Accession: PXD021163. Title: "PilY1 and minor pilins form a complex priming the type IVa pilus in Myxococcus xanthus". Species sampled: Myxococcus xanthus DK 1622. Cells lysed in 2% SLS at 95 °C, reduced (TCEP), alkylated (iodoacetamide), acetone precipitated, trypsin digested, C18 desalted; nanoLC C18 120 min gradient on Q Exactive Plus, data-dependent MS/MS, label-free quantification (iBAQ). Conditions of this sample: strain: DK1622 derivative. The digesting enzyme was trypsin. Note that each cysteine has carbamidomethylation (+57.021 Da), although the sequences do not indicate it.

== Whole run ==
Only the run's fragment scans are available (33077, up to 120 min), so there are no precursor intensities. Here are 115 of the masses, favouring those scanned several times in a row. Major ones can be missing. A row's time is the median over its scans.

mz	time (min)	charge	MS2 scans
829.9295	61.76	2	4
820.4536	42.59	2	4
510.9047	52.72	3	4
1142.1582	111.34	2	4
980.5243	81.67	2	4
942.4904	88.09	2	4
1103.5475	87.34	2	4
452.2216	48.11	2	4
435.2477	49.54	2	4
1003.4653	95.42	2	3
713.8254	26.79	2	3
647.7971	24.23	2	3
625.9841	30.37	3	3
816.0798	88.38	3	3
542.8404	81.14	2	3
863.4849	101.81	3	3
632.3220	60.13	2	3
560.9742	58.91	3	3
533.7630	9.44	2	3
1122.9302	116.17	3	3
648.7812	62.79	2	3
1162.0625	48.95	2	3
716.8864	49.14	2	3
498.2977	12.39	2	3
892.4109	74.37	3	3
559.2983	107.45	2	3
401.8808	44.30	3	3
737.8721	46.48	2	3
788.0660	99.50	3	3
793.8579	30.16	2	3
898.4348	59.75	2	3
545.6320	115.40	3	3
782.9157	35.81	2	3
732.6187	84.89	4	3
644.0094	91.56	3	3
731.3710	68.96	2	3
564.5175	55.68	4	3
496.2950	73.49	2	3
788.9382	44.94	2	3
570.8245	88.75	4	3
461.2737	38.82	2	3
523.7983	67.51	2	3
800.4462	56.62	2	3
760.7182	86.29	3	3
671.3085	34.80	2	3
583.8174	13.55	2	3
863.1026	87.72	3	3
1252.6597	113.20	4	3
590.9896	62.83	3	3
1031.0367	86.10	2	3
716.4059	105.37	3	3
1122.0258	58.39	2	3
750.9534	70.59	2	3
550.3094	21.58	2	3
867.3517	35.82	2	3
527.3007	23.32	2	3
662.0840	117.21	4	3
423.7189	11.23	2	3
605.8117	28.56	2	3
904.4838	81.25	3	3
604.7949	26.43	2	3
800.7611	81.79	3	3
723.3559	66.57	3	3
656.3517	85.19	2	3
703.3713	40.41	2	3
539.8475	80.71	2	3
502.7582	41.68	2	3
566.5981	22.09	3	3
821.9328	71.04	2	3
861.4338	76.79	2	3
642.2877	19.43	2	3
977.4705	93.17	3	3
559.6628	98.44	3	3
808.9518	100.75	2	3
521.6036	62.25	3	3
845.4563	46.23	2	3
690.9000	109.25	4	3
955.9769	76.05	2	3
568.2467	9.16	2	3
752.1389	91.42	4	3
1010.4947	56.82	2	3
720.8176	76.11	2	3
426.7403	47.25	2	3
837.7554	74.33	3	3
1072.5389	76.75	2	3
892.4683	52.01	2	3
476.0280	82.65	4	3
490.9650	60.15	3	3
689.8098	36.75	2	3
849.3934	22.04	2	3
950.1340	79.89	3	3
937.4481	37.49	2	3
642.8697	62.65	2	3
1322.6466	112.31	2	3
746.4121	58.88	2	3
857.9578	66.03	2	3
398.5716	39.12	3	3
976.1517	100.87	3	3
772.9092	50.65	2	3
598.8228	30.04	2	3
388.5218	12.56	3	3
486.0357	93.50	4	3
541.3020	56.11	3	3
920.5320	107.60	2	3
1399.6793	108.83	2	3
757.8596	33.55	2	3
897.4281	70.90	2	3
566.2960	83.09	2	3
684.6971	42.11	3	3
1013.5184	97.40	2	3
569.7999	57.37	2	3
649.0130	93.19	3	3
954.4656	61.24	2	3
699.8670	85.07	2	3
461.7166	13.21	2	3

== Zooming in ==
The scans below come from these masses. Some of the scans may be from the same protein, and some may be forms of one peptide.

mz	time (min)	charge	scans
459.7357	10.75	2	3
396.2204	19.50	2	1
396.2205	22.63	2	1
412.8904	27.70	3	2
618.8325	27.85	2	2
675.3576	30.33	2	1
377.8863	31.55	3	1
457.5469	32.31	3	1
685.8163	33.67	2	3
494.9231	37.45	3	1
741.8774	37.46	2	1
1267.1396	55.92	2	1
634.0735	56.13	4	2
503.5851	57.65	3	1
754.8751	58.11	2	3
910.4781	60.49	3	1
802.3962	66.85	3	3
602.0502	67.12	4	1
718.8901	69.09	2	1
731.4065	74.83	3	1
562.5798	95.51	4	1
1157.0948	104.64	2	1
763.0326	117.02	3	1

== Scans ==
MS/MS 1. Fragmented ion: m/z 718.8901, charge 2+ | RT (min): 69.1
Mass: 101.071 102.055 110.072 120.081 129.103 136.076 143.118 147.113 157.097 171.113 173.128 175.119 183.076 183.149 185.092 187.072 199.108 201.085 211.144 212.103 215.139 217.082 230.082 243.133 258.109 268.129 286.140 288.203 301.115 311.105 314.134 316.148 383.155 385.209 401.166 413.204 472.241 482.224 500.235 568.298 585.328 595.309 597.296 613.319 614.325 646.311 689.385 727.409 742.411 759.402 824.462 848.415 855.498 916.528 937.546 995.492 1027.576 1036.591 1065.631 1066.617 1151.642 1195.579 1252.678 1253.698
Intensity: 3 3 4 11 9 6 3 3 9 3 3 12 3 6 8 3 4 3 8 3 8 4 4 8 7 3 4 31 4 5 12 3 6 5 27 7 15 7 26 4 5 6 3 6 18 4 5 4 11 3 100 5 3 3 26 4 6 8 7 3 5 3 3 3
Rank 1: SPTDVLPLPGGDIR
Confidence in the match: confident, 99%
From: Glycerol-3-phosphate dehydrogenase (glpD, Q1CVY1)
Ions assigned:
m/z 175.119: y1
m/z 288.203: y2
m/z 614.325: y6
m/z 727.409: y7
m/z 824.462: y8
m/z 937.546: y9
m/z 1151.642: y11
m/z 1252.678: y12
m/z 185.092: b2
m/z 286.140: b3
m/z 401.166: b4
m/z 500.235: b5
m/z 613.319: b6
m/z 597.296: y6-17
m/z 268.129: b3-18
m/z 383.155: b4-18
m/z 482.224: b5-18
m/z 595.309: b6-18
m/z 157.097: a2
m/z 472.241: a5
m/z 585.328: a6
m/z 171.113: int. PT-28
m/z 183.149: int. LP-28
m/z 199.108: int. PT
m/z 211.144: int. LP
m/z 212.103: int. PGG
m/z 217.082: int. TD
m/z 314.134: int. PTD
m/z 316.148: int. TDV
m/z 413.204: int. PTDV
Probable co-eluting peptide: EAGLPLLPGSPGTVK, 2+, precursor 718.41. Ions: y1 147.113, b2 201.085, b3 258.109, y8 742.411, y9 855.498, y11 1065.631

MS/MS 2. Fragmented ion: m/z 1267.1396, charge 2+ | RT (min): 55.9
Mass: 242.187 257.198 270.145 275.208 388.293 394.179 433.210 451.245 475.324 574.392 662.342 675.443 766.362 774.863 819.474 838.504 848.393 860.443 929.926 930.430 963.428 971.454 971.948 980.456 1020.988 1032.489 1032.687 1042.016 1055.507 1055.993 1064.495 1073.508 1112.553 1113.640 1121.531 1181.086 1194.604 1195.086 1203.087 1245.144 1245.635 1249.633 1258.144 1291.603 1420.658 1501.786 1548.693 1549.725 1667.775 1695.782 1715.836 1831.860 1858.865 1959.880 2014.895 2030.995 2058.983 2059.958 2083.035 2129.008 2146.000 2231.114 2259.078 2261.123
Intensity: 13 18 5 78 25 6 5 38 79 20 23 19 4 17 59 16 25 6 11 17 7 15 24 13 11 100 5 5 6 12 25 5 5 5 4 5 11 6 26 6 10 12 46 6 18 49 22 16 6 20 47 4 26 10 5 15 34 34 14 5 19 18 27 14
Rank 1: FFRPNPTGDGTTEQFYTVSIKK
Confidence in the match: confident, 99%
From: Protein ImpD (MXAN_4809, Q1D303)
Ions assigned:
m/z 275.208: y2
m/z 388.293: y3
m/z 475.324: y4
m/z 574.392: y5
m/z 675.443: y6
m/z 838.504: y7
m/z 1113.640: y9
m/z 1501.786: y13
m/z 2083.035: y19
m/z 1042.016: y19^2
m/z 451.245: b3
m/z 662.342: b5
m/z 860.443: b7
m/z 1032.489: b9
m/z 1291.603: b12
m/z 1420.658: b13
m/z 1548.693: b14
m/z 774.863: b14^2
m/z 1695.782: b15
m/z 848.393: b15^2
m/z 1858.865: b16
m/z 929.926: b16^2
m/z 1959.880: b17
m/z 980.456: b17^2
m/z 2058.983: b18
m/z 2146.000: b19
m/z 1073.508: b19^2
m/z 2259.078: b20
m/z 257.198: y2-18
m/z 971.454: b17-18^2
m/z 971.948: b17-17^2
m/z 1020.988: b18-18^2
m/z 1064.495: b19-18^2
m/z 1121.531: b20-17^2
m/z 1667.775: a15
m/z 1258.144: precursor-18^2
m/z 242.187: int. IK
m/z 930.430: b16^2 M+1

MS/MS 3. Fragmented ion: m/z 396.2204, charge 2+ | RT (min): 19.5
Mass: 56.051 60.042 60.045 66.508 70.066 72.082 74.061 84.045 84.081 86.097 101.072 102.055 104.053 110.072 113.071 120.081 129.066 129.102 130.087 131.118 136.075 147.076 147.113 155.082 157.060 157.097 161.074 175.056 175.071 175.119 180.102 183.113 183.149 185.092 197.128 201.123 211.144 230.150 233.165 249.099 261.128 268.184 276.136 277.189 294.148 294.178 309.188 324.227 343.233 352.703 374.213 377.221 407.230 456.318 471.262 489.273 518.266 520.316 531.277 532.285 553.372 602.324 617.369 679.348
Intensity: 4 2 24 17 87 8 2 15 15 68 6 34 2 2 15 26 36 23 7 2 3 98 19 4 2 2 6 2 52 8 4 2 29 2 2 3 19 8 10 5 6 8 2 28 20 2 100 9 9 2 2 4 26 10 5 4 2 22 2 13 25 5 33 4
Rank 1: SSPLLM[Oxidation]K
Confidence in the match: confident, 99%
From: Protein ImpD (MXAN_4809, Q1D303)
Ions assigned:
m/z 147.113: y1
m/z 294.148: y2
m/z 407.230: y3
m/z 520.316: y4
m/z 617.369: y5
m/z 309.188: y5^2
m/z 352.703: y6^2
m/z 175.071: b2
m/z 129.102: y1-18
m/z 130.087: y1-17
m/z 230.150: y2-64
m/z 276.136: y2-18
m/z 343.233: y3-64
m/z 456.318: y4-64
m/z 553.372: y5-64
m/z 277.189: y5-64^2
m/z 157.060: b2-18
m/z 60.045: a1
m/z 147.076: a2
m/z 157.097: int. SP-28
m/z 183.149: int. PL-28
m/z 185.092: int. SP
m/z 211.144: int. PL
m/z 261.128: int. LM[Oxidation]
m/z 324.227: int. PLL
m/z 374.213: int. LLM[Oxidation]
m/z 471.262: int. PLLM[Oxidation]
m/z 70.066: immonium P
m/z 84.081: immonium K-17
m/z 86.097: immonium L/I
m/z 104.053: immonium M

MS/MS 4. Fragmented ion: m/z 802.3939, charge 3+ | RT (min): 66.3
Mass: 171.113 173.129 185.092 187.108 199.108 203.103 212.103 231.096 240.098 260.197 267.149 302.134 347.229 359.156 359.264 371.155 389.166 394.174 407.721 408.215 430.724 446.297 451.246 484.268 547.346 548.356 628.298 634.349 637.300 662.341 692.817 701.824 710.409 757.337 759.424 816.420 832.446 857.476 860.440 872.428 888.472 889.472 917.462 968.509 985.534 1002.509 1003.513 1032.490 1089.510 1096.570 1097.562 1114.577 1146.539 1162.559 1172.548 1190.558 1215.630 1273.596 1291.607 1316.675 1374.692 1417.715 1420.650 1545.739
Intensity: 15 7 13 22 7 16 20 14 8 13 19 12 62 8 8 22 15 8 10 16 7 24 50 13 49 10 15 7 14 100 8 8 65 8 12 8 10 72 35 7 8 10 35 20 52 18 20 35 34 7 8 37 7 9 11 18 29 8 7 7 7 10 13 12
Against scan 2, the neutral mass is about 128.10 Da lighter. The peaks in common include scan 2's b3, b5, b7, b9, b12 and b13. Shifted by that mass: that scan's y4 to 347.229 (y3 here), y5 to 446.297 (y4 here), y6 to 547.346 (y5 here), y7 to 710.409 (y6 here), y9 to 985.534 (y8 here).
Rank 1: FFRPNPTGDGTTEQFYTVSIK
Confidence in the match: confident, 99%
From: Protein ImpD (MXAN_4809, Q1D303)
Ions assigned:
m/z 260.197: y2
m/z 347.229: y3
m/z 446.297: y4
m/z 547.346: y5
m/z 710.409: y6
m/z 857.476: y7
m/z 985.534: y8
m/z 1114.577: y9
m/z 1215.630: y10
m/z 1316.675: y11
m/z 1545.739: y14
m/z 872.428: y16^2
m/z 451.246: b3
m/z 662.341: b5
m/z 860.440: b7
m/z 430.724: b7^2
m/z 917.462: b8
m/z 1032.490: b9
m/z 1089.510: b10
m/z 1190.558: b11
m/z 1291.607: b12
m/z 1420.650: b13
m/z 968.509: y8-17
m/z 484.268: y8-18^2
m/z 1096.570: y9-18
m/z 1172.548: b11-18
m/z 1273.596: b12-18
m/z 637.300: b12-18^2
m/z 701.824: b13-18^2
m/z 267.149: a2
m/z 634.349: a5
m/z 832.446: a7
m/z 889.472: a8
m/z 1162.559: a11
m/z 171.113: int. PT-28
m/z 185.092: int. TT-18
m/z 199.108: int. PT
m/z 203.103: int. TT
m/z 212.103: int. PN
m/z 231.096: int. TE
m/z 359.156: int. TEQ
m/z 371.155: int. PTGD
Probable co-eluting peptide: SVSDVLNEGDEVLVK, 2+, precursor 801.92. Ions: b2 187.108, y3 359.264, b4 389.166, y7 759.424, y8 888.472, y9 1002.509

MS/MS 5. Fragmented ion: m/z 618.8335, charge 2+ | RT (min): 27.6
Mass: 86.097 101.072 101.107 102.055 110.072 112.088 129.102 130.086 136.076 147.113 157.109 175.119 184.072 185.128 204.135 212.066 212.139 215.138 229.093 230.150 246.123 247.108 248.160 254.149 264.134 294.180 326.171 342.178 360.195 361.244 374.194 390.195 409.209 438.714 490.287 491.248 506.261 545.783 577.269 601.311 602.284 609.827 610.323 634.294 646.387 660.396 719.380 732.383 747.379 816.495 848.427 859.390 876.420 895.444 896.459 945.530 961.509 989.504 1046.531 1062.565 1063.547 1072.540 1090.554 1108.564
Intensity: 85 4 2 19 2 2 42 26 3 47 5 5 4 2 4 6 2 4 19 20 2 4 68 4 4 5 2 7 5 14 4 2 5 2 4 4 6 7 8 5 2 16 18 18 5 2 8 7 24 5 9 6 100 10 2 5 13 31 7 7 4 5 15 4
Rank 1: RQYEGIEITK
Confidence in the match: confident, 99%
From: Protein ImpD (MXAN_4809, Q1D303)
Ions assigned:
m/z 147.113: y1
m/z 248.160: y2
m/z 361.244: y3
m/z 490.287: y4
m/z 660.396: y6
m/z 577.269: b4
m/z 634.294: b5
m/z 747.379: b6
m/z 374.194: b6^2
m/z 876.420: b7
m/z 438.714: b7^2
m/z 989.504: b8
m/z 1090.554: b9
m/z 545.783: b9^2
m/z 129.102: y1-18
m/z 130.086: y1-17
m/z 230.150: y2-18
m/z 859.390: b7-17
m/z 1072.540: b9-18
m/z 719.380: a6
m/z 848.427: a7
m/z 961.509: a8
m/z 1062.565: a9
m/z 609.827: precursor-18^2
m/z 610.323: precursor-17^2
m/z 215.138: int. IT
m/z 86.097: immonium L/I
m/z 101.072: immonium Q
m/z 101.107: immonium K
m/z 102.055: immonium E
m/z 112.088: immonium R-17
m/z 136.076: immonium Y

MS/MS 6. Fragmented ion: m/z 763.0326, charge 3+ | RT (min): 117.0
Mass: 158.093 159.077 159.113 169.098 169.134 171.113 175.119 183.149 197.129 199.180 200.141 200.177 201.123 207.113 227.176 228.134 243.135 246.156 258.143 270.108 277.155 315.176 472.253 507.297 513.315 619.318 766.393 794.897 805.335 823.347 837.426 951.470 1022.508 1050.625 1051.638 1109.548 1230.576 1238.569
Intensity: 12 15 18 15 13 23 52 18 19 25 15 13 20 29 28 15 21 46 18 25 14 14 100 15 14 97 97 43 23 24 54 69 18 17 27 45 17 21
Rank 1: ASESDVAYLLESANAFFPEAR
Confidence in the match: confident, 99%
From: Glycerol-3-phosphate dehydrogenase (glpD, Q1CVY1)
Ions assigned:
m/z 175.119: y1
m/z 246.156: y2
m/z 472.253: y4
m/z 619.318: y5
m/z 766.393: y6
m/z 837.426: y7
m/z 951.470: y8
m/z 1022.508: y9
m/z 1109.548: y10
m/z 1238.569: y11
m/z 159.077: b2
m/z 823.347: b8
m/z 158.093: y1-17
m/z 270.108: b3-18
m/z 805.335: b8-18
m/z 171.113: int. VA
m/z 199.180: int. LL-28
m/z 227.176: int. LL
m/z 243.135: int. LE
m/z 277.155: int. YL

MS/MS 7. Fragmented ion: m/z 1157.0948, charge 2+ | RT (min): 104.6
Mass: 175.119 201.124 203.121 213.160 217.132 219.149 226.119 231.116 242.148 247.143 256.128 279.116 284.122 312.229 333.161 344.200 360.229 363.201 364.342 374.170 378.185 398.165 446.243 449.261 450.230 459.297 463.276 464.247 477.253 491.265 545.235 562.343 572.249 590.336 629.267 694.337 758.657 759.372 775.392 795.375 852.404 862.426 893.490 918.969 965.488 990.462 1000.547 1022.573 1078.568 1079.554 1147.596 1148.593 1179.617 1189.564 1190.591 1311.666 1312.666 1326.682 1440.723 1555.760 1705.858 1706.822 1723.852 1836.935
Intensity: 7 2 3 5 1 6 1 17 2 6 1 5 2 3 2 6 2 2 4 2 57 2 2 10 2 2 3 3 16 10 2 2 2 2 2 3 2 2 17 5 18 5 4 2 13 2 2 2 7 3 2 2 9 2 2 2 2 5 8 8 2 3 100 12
Rank 1: VMFVLPADNFTIIGTTETSTR
Confidence in the match: confident, 99%
From: Glycerol-3-phosphate dehydrogenase (glpD, Q1CVY1)
Ions assigned:
m/z 175.119: y1
m/z 363.201: y3
m/z 464.247: y4
m/z 694.337: y6
m/z 795.375: y7
m/z 852.404: y8
m/z 965.488: y9
m/z 1078.568: y10
m/z 1179.617: y11
m/z 1326.682: y12
m/z 1440.723: y13
m/z 1555.760: y14
m/z 1723.852: y16
m/z 862.426: y16^2
m/z 1836.935: y17
m/z 918.969: y17^2
m/z 231.116: b2
m/z 378.185: b3
m/z 477.253: b4
m/z 590.336: b5
m/z 1706.822: y16-17
m/z 203.121: a2
m/z 449.261: a4
m/z 562.343: a5
m/z 213.160: int. VL
m/z 219.149: int. FV-28
m/z 247.143: int. FV
m/z 279.116: int. MF
m/z 284.122: int. PAD
m/z 360.229: int. FVL
m/z 398.165: int. PADN
m/z 491.265: int. MFVL
m/z 545.235: int. PADNF

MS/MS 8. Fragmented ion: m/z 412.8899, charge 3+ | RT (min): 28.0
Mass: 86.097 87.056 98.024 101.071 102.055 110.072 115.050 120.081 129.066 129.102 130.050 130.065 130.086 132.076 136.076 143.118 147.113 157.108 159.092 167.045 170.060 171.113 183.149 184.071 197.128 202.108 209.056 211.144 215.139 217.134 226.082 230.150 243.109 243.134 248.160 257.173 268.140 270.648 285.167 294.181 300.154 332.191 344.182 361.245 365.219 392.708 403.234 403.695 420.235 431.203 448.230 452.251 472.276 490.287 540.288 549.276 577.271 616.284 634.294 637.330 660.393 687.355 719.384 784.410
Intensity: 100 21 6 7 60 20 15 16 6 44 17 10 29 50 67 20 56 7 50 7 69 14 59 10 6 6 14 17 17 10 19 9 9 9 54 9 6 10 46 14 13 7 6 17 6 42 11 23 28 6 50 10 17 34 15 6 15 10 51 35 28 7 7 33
The same neutral mass as scan 5, at another charge and at about the same time. Recurring here: scan 5's b4, b5, y1, y2, y3, y4 and y6.
Rank 1: RQYEGIEITK
Confidence in the match: confident, 99%
From: Protein ImpD (MXAN_4809, Q1D303)
Ions assigned:
m/z 147.113: y1
m/z 248.160: y2
m/z 361.245: y3
m/z 490.287: y4
m/z 660.393: y6
m/z 285.167: b2
m/z 448.230: b3
m/z 577.271: b4
m/z 634.294: b5
m/z 129.102: y1-18
m/z 130.086: y1-17
m/z 230.150: y2-18
m/z 472.276: y4-18
m/z 268.140: b2-17
m/z 431.203: b3-17
m/z 616.284: b5-18
m/z 257.173: a2
m/z 420.235: a3
m/z 549.276: a4
m/z 143.118: int. GI-28
m/z 171.113: int. GI
m/z 197.128: int. IT-18
m/z 215.139: int. IT
m/z 243.134: int. IE
m/z 300.154: int. EGI
m/z 344.182: int. EIT
m/z 86.097: immonium L/I
m/z 101.071: immonium Q
m/z 102.055: immonium E
m/z 136.076: immonium Y

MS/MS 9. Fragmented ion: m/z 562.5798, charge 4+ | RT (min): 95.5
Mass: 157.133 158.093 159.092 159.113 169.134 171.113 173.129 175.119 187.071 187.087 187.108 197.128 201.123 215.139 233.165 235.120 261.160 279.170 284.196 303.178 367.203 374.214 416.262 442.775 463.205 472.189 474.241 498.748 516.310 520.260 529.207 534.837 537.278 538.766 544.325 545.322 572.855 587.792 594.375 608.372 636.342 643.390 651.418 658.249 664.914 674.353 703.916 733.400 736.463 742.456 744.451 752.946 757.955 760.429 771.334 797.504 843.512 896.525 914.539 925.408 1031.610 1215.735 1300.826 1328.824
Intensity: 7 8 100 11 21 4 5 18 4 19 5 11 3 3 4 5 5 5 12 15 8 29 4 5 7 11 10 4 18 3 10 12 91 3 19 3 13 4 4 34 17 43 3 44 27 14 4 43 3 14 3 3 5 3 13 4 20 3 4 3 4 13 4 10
Rank 1: LAPHLVRPLAFIWPVYAGAR
Confidence in the match: confident, 99%
From: Glycerol-3-phosphate dehydrogenase (glpD, Q1CVY1)
Ions assigned:
m/z 175.119: y1
m/z 303.178: y3
m/z 374.214: y4
m/z 537.278: y5
m/z 636.342: y6
m/z 733.400: y7
m/z 367.203: y7^2
m/z 442.775: b8^2
m/z 534.837: b10^2
m/z 1215.735: b11
m/z 608.372: b11^2
m/z 1328.824: b12
m/z 664.914: b12^2
m/z 757.955: b13^2
m/z 158.093: y1-17
m/z 157.133: a2
m/z 1300.826: a12
m/z 169.134: int. PV-28
m/z 197.128: int. PV
m/z 233.165: int. FI-28
m/z 235.120: int. PH
m/z 261.160: int. FI
m/z 159.092: immonium W

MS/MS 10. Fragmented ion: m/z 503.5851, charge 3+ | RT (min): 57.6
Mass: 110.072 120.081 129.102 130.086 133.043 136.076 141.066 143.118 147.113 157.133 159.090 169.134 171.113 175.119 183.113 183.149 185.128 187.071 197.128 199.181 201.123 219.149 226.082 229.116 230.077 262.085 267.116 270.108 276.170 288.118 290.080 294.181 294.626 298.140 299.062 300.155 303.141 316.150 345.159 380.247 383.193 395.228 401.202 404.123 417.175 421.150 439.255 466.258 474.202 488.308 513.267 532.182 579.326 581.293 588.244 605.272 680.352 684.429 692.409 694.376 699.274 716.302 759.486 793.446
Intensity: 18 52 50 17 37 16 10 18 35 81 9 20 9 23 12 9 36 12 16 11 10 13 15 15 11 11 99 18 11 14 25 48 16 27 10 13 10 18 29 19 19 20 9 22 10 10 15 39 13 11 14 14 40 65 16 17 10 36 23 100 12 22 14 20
Rank 1: ALCENQVIDATFK
Confidence in the match: confident, 99%
From: Protein ImpD (MXAN_4809, Q1D303)
Ions assigned:
m/z 147.113: y1
m/z 294.181: y2
m/z 395.228: y3
m/z 581.293: y5
m/z 694.376: y6
m/z 793.446: y7
m/z 185.128: b2
m/z 345.159: b3
m/z 474.202: b4
m/z 588.244: b5
m/z 716.302: b6
m/z 129.102: y1-18
m/z 130.086: y1-17
m/z 276.170: y2-18
m/z 699.274: b6-17
m/z 157.133: a2
m/z 187.071: int. DA
m/z 201.123: int. ID-28
m/z 229.116: int. ID
m/z 262.085: int. CE-28
m/z 270.108: int. DAT-18
m/z 288.118: int. DAT
m/z 290.080: int. CE
m/z 300.155: int. IDA
m/z 401.202: int. IDAT
m/z 404.123: int. CEN
m/z 532.182: int. CENQ
m/z 120.081: immonium F
m/z 133.043: immonium C(cam)

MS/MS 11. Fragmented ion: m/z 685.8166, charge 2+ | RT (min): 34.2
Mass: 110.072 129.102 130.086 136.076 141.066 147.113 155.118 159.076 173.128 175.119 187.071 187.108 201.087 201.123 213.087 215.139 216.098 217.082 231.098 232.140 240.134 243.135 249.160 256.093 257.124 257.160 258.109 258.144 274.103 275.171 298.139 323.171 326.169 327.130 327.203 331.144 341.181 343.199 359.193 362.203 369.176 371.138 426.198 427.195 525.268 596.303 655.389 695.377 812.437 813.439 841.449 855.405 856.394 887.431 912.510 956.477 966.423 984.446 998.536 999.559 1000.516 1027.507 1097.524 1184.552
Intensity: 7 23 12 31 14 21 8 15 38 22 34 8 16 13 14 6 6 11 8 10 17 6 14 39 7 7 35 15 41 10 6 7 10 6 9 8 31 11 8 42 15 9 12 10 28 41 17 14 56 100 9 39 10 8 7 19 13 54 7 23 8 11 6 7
Rank 1: ADSIECVAYSQK
Confidence in the match: confident, 99%
From: Protein ImpD (MXAN_4809, Q1D303)
Ions assigned:
m/z 147.113: y1
m/z 275.171: y2
m/z 362.203: y3
m/z 525.268: y4
m/z 596.303: y5
m/z 695.377: y6
m/z 855.405: y7
m/z 984.446: y8
m/z 1097.524: y9
m/z 1184.552: y10
m/z 187.071: b2
m/z 274.103: b3
m/z 129.102: y1-18
m/z 130.086: y1-17
m/z 257.160: y2-18
m/z 258.144: y2-17
m/z 256.093: b3-18
m/z 369.176: b4-18
m/z 159.076: a2
m/z 173.128: int. SI-28
m/z 201.123: int. SI
m/z 215.139: int. IE-28
m/z 216.098: int. SQ
m/z 243.135: int. IE
m/z 331.144: int. CVA
m/z 136.076: immonium Y

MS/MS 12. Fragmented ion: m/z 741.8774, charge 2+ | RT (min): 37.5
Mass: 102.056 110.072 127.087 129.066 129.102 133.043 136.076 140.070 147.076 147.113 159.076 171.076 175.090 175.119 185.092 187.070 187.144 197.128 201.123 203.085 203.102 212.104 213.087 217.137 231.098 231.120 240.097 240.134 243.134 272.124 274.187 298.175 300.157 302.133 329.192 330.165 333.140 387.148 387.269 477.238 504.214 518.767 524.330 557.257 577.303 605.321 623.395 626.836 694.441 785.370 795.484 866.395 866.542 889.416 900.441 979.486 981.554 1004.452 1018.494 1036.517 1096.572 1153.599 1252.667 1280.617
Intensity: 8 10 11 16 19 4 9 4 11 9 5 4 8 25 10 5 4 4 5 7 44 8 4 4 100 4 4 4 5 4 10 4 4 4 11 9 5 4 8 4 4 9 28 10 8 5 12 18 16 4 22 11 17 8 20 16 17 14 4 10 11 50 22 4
Rank 1: TEVGDDATAVHLVR
Confidence in the match: fairly confident, 90%
From: Glycerol-3-phosphate dehydrogenase (glpD, Q1CVY1)
Ions assigned:
m/z 175.119: y1
m/z 274.187: y2
m/z 387.269: y3
m/z 524.330: y4
m/z 623.395: y5
m/z 694.441: y6
m/z 795.484: y7
m/z 981.554: y9
m/z 1096.572: y10
m/z 1153.599: y11
m/z 577.303: y11^2
m/z 1252.667: y12
m/z 626.836: y12^2
m/z 231.098: b2
m/z 330.165: b3
m/z 213.087: b2-18
m/z 203.102: a2
m/z 159.076: int. DA-28
m/z 187.070: int. DA
m/z 272.124: int. VGD
m/z 102.056: immonium E
m/z 110.072: immonium H

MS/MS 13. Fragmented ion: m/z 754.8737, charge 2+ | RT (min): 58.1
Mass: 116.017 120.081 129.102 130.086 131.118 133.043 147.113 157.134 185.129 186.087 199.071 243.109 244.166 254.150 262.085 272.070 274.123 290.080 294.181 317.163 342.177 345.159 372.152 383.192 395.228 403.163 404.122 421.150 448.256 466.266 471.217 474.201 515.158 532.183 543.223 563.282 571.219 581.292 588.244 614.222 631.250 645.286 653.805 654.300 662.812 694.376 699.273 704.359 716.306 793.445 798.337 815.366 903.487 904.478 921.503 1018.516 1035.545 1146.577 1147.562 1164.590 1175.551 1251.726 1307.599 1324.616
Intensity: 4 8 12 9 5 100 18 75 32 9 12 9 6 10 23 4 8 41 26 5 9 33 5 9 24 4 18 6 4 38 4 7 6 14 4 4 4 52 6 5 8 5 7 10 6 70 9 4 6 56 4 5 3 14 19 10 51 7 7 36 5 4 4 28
The same neutral mass as scan 10, at another charge and at about the same time. Recurring here: scan 10's b5, b6, y1, y2, y3, y5, y6 and y7.
Rank 1: ALCENQVIDATFK
Confidence in the match: confident, 99%
From: Protein ImpD (MXAN_4809, Q1D303)
Ions assigned:
m/z 147.113: y1
m/z 294.181: y2
m/z 395.228: y3
m/z 466.266: y4
m/z 581.292: y5
m/z 694.376: y6
m/z 793.445: y7
m/z 921.503: y8
m/z 1035.545: y9
m/z 1164.590: y10
m/z 1324.616: y11
m/z 662.812: y11^2
m/z 185.129: b2
m/z 345.159: b3
m/z 474.201: b4
m/z 588.244: b5
m/z 716.306: b6
m/z 815.366: b7
m/z 129.102: y1-18
m/z 130.086: y1-17
m/z 448.256: y4-18
m/z 563.282: y5-18
m/z 903.487: y8-18
m/z 904.478: y8-17
m/z 1018.516: y9-17
m/z 1146.577: y10-18
m/z 1147.562: y10-17
m/z 1307.599: y11-17
m/z 653.805: y11-18^2
m/z 654.300: y11-17^2
m/z 571.219: b5-17
m/z 699.273: b6-17
m/z 798.337: b7-17
m/z 157.134: a2
m/z 317.163: a3
m/z 243.109: int. NQ
m/z 262.085: int. CE-28
m/z 272.070: int. CE-18
m/z 274.123: int. LC
m/z 290.080: int. CE
m/z 342.177: int. NQV
m/z 372.152: int. ENQ
m/z 403.163: int. LCE
m/z 404.122: int. CEN
m/z 471.217: int. ENQV
m/z 532.183: int. CENQ
m/z 120.081: immonium F
m/z 133.043: immonium C(cam)

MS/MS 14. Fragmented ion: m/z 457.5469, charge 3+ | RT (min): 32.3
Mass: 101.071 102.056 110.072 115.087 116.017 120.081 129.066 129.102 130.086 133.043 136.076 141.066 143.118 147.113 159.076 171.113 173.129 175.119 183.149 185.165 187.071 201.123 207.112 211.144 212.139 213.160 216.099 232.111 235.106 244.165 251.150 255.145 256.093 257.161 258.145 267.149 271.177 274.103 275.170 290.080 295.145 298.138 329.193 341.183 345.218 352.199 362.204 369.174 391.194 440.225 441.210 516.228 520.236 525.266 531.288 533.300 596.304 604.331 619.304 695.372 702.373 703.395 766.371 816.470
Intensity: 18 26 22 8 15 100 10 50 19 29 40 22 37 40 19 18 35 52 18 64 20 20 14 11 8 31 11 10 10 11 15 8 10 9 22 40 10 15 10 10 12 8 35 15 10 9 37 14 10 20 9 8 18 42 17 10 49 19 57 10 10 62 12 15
The same neutral mass as scan 11, at another charge, but 2 min earlier. Shared peaks include scan 11's b2, b3, y1, y2, y3, y4, y5 and y6.
Rank 1: ADSIECVAYSQK
Confidence in the match: confident, 99%
From: Protein ImpD (MXAN_4809, Q1D303)
Ions assigned:
m/z 147.113: y1
m/z 275.170: y2
m/z 362.204: y3
m/z 525.266: y4
m/z 596.304: y5
m/z 695.372: y6
m/z 187.071: b2
m/z 274.103: b3
m/z 516.228: b5
m/z 129.102: y1-18
m/z 130.086: y1-17
m/z 257.161: y2-18
m/z 258.145: y2-17
m/z 256.093: b3-18
m/z 369.174: b4-18
m/z 159.076: a2
m/z 101.071: immonium Q
m/z 102.056: immonium E
m/z 133.043: immonium C(cam)
m/z 136.076: immonium Y

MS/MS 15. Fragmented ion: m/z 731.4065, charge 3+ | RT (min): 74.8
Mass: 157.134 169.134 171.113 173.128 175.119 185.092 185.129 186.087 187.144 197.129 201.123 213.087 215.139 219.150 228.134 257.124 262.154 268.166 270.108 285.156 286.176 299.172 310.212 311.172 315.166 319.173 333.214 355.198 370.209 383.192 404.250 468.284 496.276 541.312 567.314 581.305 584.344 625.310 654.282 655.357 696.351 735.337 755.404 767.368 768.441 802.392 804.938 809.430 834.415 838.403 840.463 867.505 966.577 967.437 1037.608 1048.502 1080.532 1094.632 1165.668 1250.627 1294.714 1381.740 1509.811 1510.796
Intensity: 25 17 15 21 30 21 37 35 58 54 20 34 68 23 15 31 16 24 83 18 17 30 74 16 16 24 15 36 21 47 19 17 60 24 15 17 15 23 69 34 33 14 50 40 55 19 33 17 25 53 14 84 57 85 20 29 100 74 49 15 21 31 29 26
Rank 1: LTLANAVGASEAGAVVLNHASVK
Confidence in the match: confident, 99%
From: Glycerol-3-phosphate dehydrogenase (glpD, Q1CVY1)
Ions assigned:
m/z 333.214: y3
m/z 404.250: y4
m/z 541.312: y5
m/z 655.357: y6
m/z 768.441: y7
m/z 867.505: y8
m/z 966.577: y9
m/z 1037.608: y10
m/z 1094.632: y11
m/z 1165.668: y12
m/z 1294.714: y13
m/z 1381.740: y14
m/z 1509.811: y16
m/z 755.404: y16^2
m/z 804.938: y17^2
m/z 840.463: y18^2
m/z 215.139: b2
m/z 584.344: b6
m/z 262.154: y5-18^2
m/z 319.173: y6-18^2
m/z 197.129: b2-18
m/z 310.212: b3-18
m/z 496.276: b5-17
m/z 567.314: b6-17
m/z 187.144: a2
m/z 157.134: int. LA-28
m/z 171.113: int. AV
m/z 185.129: int. LA
m/z 186.087: int. AN
m/z 228.134: int. LN
m/z 257.124: int. ANA
m/z 268.166: int. TLA-18
m/z 285.156: int. NAV
m/z 286.176: int. TLA
m/z 299.172: int. LAN
m/z 315.166: int. VGAS
m/z 370.209: int. LANA

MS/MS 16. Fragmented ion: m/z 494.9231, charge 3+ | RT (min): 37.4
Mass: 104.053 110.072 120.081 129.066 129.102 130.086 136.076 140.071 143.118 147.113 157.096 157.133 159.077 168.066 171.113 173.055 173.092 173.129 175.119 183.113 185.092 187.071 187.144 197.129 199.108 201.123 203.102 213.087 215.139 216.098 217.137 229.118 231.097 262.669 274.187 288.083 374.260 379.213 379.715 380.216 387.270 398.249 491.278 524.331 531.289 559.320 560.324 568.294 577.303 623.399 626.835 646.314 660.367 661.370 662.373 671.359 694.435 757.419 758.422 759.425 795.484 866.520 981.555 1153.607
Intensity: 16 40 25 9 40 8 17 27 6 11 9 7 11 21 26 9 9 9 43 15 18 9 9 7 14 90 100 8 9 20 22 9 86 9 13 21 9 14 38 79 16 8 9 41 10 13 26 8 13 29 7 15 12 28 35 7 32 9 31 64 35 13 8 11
The same neutral mass as scan 12, at another charge and at about the same time. Shared peaks include that scan's y4, y5, y6, y7, y9, y11, y11^2 and y12^2.
Rank 1: TEVGDDATAVHLVR
Confidence in the match: confident, 99%
From: Glycerol-3-phosphate dehydrogenase (glpD, Q1CVY1)
Ions assigned:
m/z 175.119: y1
m/z 274.187: y2
m/z 387.270: y3
m/z 524.331: y4
m/z 262.669: y4^2
m/z 623.399: y5
m/z 694.435: y6
m/z 795.484: y7
m/z 398.249: y7^2
m/z 866.520: y8
m/z 981.555: y9
m/z 491.278: y9^2
m/z 1153.607: y11
m/z 577.303: y11^2
m/z 626.835: y12^2
m/z 231.097: b2
m/z 568.294: y11-18^2
m/z 213.087: b2-18
m/z 203.102: a2
m/z 288.083: int. GDD
m/z 110.072: immonium H

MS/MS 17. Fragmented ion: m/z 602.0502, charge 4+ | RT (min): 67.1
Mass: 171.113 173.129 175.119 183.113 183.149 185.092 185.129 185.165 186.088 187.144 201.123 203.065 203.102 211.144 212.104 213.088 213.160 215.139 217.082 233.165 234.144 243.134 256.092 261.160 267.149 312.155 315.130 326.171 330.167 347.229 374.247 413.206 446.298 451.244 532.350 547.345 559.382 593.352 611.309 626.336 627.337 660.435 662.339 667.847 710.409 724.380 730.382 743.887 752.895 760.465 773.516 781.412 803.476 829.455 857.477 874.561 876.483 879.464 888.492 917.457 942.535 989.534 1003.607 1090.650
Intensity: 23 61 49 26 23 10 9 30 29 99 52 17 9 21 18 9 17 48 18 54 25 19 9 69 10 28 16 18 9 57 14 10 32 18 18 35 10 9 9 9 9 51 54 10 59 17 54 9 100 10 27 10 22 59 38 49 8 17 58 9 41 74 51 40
Same neutral mass as scan 4, at another charge. Shared peaks include that scan's b3, b5, b8, y3, y4, y5, y6 and y7.
Rank 1: FFRPNPTGDGTTEQFYTVSIK
Confidence in the match: fairly confident, 90%
From: Protein ImpD (MXAN_4809, Q1D303)
Ions assigned:
m/z 347.229: y3
m/z 446.298: y4
m/z 547.345: y5
m/z 710.409: y6
m/z 857.477: y7
m/z 451.244: b3
m/z 662.339: b5
m/z 917.457: b8
m/z 215.139: y4-17^2
m/z 267.149: a2

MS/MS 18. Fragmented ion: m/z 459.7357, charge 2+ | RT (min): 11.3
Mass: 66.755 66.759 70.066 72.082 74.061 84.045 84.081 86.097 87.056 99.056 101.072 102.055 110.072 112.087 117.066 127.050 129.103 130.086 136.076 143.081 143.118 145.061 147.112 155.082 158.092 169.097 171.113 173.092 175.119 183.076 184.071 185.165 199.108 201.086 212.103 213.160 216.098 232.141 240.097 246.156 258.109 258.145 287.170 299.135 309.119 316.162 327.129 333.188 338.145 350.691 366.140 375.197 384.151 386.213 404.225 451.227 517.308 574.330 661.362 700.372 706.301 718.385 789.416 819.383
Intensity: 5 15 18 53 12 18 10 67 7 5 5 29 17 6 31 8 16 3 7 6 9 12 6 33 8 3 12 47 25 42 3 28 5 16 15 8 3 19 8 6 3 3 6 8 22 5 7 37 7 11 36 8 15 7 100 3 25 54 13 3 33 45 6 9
Rank 1: EAGSGLATGR
Confidence in the match: confident, 99%
From: Protein ImpD (MXAN_4809, Q1D303)
Ions assigned:
m/z 175.119: y1
m/z 232.141: y2
m/z 333.188: y3
m/z 404.225: y4
m/z 517.308: y5
m/z 574.330: y6
m/z 661.362: y7
m/z 718.385: y8
m/z 789.416: y9
m/z 201.086: b2
m/z 258.109: b3
m/z 158.092: y1-17
m/z 316.162: y3-17
m/z 386.213: y4-18
m/z 700.372: y8-18
m/z 350.691: y8-18^2
m/z 183.076: b2-18
m/z 240.097: b3-18
m/z 327.129: b4-18
m/z 384.151: b5-18
m/z 102.055: a1
m/z 173.092: a2
m/z 451.227: precursor-17^2
m/z 117.066: int. GS-28
m/z 127.050: int. GS-18
m/z 143.118: int. GL-28
m/z 145.061: int. GS
m/z 171.113: int. GL
m/z 216.098: int. AGS
m/z 258.145: int. SGL
m/z 74.061: immonium T
m/z 84.045: immonium E-18
m/z 86.097: immonium L/I
m/z 112.087: immonium R-17

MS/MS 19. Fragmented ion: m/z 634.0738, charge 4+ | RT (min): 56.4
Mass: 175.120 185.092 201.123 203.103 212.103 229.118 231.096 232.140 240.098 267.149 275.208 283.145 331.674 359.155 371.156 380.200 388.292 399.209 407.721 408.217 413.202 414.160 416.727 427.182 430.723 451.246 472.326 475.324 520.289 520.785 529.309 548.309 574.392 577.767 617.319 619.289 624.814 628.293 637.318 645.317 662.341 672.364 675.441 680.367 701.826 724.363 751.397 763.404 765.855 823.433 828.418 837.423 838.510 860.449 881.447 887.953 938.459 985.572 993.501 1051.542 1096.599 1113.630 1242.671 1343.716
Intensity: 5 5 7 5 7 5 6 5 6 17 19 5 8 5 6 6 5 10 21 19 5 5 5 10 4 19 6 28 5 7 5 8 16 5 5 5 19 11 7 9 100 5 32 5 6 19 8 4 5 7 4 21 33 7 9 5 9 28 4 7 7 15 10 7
The same neutral mass as scan 2, in a different charge state and at about the same time. Shared peaks include scan 2's b7, y2, y3, y4, y5, y6, y7 and y9.
Rank 1: FFRPNPTGDGTTEQFYTVSIKK
Confidence in the match: confident, 99%
From: Protein ImpD (MXAN_4809, Q1D303)
Ions assigned:
m/z 275.208: y2
m/z 388.292: y3
m/z 475.324: y4
m/z 574.392: y5
m/z 675.441: y6
m/z 838.510: y7
m/z 985.572: y8
m/z 1113.630: y9
m/z 1242.671: y10
m/z 1343.716: y11
m/z 672.364: y11^2
m/z 751.397: y13^2
m/z 837.423: y15^2
m/z 887.953: y16^2
m/z 993.501: y18^2
m/z 451.246: b3
m/z 662.341: b5
m/z 331.674: b5^2
m/z 380.200: b6^2
m/z 860.449: b7
m/z 430.723: b7^2
m/z 1096.599: y9-17
m/z 828.418: y15-18^2
m/z 645.317: b5-17
m/z 701.826: b13-18^2
m/z 765.855: b14-18^2
m/z 267.149: a2
m/z 185.092: int. TT-18
m/z 201.123: int. TV
m/z 203.103: int. TT
m/z 212.103: int. PN
m/z 231.096: int. TE
m/z 359.155: int. TEQ
m/z 371.156: int. PTGD

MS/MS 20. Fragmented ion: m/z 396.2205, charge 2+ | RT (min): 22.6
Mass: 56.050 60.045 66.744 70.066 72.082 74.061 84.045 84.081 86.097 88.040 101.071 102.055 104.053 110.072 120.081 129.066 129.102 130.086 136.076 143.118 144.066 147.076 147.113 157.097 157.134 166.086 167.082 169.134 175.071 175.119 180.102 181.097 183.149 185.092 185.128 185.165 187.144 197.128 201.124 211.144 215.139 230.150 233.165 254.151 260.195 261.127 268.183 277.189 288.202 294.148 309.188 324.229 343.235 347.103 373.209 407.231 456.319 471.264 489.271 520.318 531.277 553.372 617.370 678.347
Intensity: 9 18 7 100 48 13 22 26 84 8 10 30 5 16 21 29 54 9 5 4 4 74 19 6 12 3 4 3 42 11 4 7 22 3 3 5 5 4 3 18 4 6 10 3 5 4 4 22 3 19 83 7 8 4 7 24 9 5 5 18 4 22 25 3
The same precursor as scan 3, but 3 min later. The peaks in common include that scan's b2, y1, y2, y3, y4, y5 and y5^2.
Rank 1: SSPLLM[Oxidation]K
Confidence in the match: confident, 99%
From: Protein ImpD (MXAN_4809, Q1D303)
Ions assigned:
m/z 147.113: y1
m/z 294.148: y2
m/z 407.231: y3
m/z 520.318: y4
m/z 617.370: y5
m/z 309.188: y5^2
m/z 175.071: b2
m/z 129.102: y1-18
m/z 130.086: y1-17
m/z 230.150: y2-64
m/z 343.235: y3-64
m/z 456.319: y4-64
m/z 553.372: y5-64
m/z 277.189: y5-64^2
m/z 60.045: a1
m/z 147.076: a2
m/z 157.097: int. SP-28
m/z 167.082: int. SP-18
m/z 183.149: int. PL-28
m/z 185.092: int. SP
m/z 211.144: int. PL
m/z 261.127: int. LM[Oxidation]
m/z 324.229: int. PLL
m/z 471.264: int. PLLM[Oxidation]
m/z 70.066: immonium P
m/z 84.081: immonium K-17
m/z 86.097: immonium L/I
m/z 104.053: immonium M

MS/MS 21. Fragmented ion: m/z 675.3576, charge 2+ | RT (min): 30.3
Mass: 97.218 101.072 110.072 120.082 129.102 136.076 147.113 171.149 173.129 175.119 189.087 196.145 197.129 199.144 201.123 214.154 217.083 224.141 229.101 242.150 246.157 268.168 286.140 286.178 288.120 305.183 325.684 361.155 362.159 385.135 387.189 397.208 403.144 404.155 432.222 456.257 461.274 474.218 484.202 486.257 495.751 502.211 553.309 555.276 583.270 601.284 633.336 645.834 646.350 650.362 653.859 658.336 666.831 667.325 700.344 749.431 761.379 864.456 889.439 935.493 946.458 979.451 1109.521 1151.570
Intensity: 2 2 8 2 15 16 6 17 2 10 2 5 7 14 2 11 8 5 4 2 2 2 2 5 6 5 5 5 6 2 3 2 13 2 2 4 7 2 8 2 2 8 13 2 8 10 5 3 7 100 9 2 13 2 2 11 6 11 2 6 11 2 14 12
Rank 1: VVSEADVPPPPSR
Confidence in the match: confident, 99%
From: Glycerol-3-phosphate dehydrogenase (glpD, Q1CVY1)
Ions assigned:
m/z 175.119: y1
m/z 456.257: y4
m/z 553.309: y5
m/z 650.362: y6
m/z 325.684: y6^2
m/z 749.431: y7
m/z 864.456: y8
m/z 935.493: y9
m/z 1151.570: y11
m/z 199.144: b2
m/z 286.178: b3
m/z 486.257: b5
m/z 601.284: b6
m/z 633.336: y6-17
m/z 268.168: b3-18
m/z 397.208: b4-18
m/z 583.270: b6-18
m/z 171.149: a2
m/z 189.087: int. SE-28
m/z 197.129: int. VP
m/z 217.083: int. SE
m/z 286.140: int. ADV
m/z 288.120: int. SEA
m/z 387.189: int. VSEA
m/z 403.144: int. SEAD

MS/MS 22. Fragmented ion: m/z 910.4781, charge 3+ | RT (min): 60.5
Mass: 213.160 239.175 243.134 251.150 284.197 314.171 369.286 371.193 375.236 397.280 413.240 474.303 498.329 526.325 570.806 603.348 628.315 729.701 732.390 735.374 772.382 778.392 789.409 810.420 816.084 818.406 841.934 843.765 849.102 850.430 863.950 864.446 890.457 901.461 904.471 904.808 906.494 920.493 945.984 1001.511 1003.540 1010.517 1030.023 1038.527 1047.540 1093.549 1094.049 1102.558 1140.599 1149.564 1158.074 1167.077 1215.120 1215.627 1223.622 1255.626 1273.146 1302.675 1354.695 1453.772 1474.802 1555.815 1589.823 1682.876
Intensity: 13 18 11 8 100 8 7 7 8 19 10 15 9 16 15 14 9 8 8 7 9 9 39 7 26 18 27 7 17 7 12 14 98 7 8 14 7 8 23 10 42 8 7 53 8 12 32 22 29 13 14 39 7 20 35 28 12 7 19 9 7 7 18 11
Rank 1: ALVLEQGQAHGATVVDHLTGEEVTVR
Confidence in the match: confident, 99%
From: Glycerol-3-phosphate dehydrogenase (glpD, Q1CVY1)
Ions assigned:
m/z 375.236: y3
m/z 474.303: y4
m/z 603.348: y5
m/z 732.390: y6
m/z 789.409: y7
m/z 890.457: y8
m/z 1003.540: y9
m/z 1140.599: y10
m/z 570.806: y10^2
m/z 1255.626: y11
m/z 628.315: y11^2
m/z 1354.695: y12
m/z 1453.772: y13
m/z 1682.876: y16
m/z 841.934: y16^2
m/z 945.984: y18^2
m/z 1038.527: y20^2
m/z 1102.558: y21^2
m/z 1167.077: y22^2
m/z 1223.622: y23^2
m/z 816.084: y23^3
m/z 1273.146: y24^2
m/z 849.102: y24^3
m/z 284.197: b3
m/z 397.280: b4
m/z 526.325: b5
m/z 1474.802: b15
m/z 1589.823: b16
m/z 863.950: b17^2
m/z 920.493: b18^2
m/z 772.382: y7-17
m/z 901.461: y17-18^2
m/z 1001.511: y19-17^2
m/z 1030.023: y20-17^2
m/z 1093.549: y21-18^2
m/z 1094.049: y21-17^2
m/z 1158.074: y22-18^2
m/z 1215.120: y23-17^2
m/z 369.286: a4
m/z 498.329: a5
m/z 904.471: precursor-18^3
m/z 904.808: precursor-17^3
m/z 213.160: int. LV
m/z 243.134: int. LE
m/z 251.150: int. HL
m/z 314.171: int. VVD
m/z 371.193: int. LEQ
m/z 864.446: b17^2 M+1

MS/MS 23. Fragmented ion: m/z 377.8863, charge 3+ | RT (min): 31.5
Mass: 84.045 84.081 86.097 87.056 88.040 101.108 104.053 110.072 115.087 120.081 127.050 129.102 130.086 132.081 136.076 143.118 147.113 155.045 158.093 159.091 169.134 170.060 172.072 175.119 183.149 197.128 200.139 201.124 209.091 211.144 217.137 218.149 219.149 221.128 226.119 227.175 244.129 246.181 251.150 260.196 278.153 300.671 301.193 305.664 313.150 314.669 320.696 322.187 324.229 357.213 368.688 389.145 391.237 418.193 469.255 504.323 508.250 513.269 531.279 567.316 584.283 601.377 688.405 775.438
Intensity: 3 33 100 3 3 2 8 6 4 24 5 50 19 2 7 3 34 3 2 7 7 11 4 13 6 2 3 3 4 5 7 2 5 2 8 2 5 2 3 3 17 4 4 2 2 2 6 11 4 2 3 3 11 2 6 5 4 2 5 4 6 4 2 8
Rank 1: IDKSSPLLMK
Confidence in the match: confident, 99%
From: Protein ImpD (MXAN_4809, Q1D303)
Ions assigned:
m/z 147.113: y1
m/z 278.153: y2
m/z 391.237: y3
m/z 504.323: y4
m/z 601.377: y5
m/z 301.193: y5^2
m/z 688.405: y6
m/z 775.438: y7
m/z 357.213: b3
m/z 531.279: b5
m/z 314.669: b6^2
m/z 129.102: y1-18
m/z 130.086: y1-17
m/z 513.269: b5-18
m/z 305.664: b6-18^2
m/z 201.124: a2
m/z 183.149: int. PL-28
m/z 211.144: int. PL
m/z 227.175: int. LL
m/z 244.129: int. DK
m/z 324.229: int. PLL
m/z 418.193: int. DKSS
m/z 84.081: immonium K-17
m/z 86.097: immonium L/I
m/z 88.040: immonium D
m/z 101.108: immonium K
m/z 104.053: immonium M

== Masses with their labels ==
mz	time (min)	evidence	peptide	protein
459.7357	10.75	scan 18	EAGSGLATGR	Protein ImpD (Q1D303)
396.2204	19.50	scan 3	SSPLLM[Oxidation]K	Protein ImpD (Q1D303)
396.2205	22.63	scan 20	SSPLLM[Oxidation]K	Protein ImpD (Q1D303)
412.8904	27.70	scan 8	RQYEGIEITK	Protein ImpD (Q1D303)
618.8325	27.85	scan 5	RQYEGIEITK	Protein ImpD (Q1D303)
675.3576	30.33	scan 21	VVSEADVPPPPSR	glpD
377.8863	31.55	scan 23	IDKSSPLLMK	Protein ImpD (Q1D303)
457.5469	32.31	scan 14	ADSIECVAYSQK	Protein ImpD (Q1D303)
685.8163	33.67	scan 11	ADSIECVAYSQK	Protein ImpD (Q1D303)
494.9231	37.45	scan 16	TEVGDDATAVHLVR	glpD
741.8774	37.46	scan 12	TEVGDDATAVHLVR	glpD
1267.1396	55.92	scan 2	FFRPNPTGDGTTEQFYTVSIKK	Protein ImpD (Q1D303)
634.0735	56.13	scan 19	FFRPNPTGDGTTEQFYTVSIKK	Protein ImpD (Q1D303)
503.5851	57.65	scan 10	ALCENQVIDATFK	Protein ImpD (Q1D303)
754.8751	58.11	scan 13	ALCENQVIDATFK	Protein ImpD (Q1D303)
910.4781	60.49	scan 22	ALVLEQGQAHGATVVDHLTGEEVTVR	glpD
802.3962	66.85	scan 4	FFRPNPTGDGTTEQFYTVSIK	Protein ImpD (Q1D303)
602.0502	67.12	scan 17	FFRPNPTGDGTTEQFYTVSIK	Protein ImpD (Q1D303)
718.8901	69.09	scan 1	SPTDVLPLPGGDIR	glpD
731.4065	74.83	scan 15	LTLANAVGASEAGAVVLNHASVK	glpD
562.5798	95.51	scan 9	LAPHLVRPLAFIWPVYAGAR	glpD
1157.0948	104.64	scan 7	VMFVLPADNFTIIGTTETSTR	glpD
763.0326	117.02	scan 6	ASESDVAYLLESANAFFPEAR	glpD

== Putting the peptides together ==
- Scans 1, 6, 7, 9, 12, 15, 16, 21 and 22: 8 peptides of Glycerol-3-phosphate dehydrogenase (glpD, Q1CVY1). These scans cover residues 11-23, 108-127, 188-236, 295-315, 323-343, 420-433 and 444-457 of its 565 residues.
- Scans 2, 3, 4, 5, 8, 10, 11, 13, 14, 17, 18, 19, 20 and 23: 8 peptides of Protein ImpD (MXAN_4809, Q1D303). These scans cover residues 28-39, 45-64 and 66-110 of its 163 residues.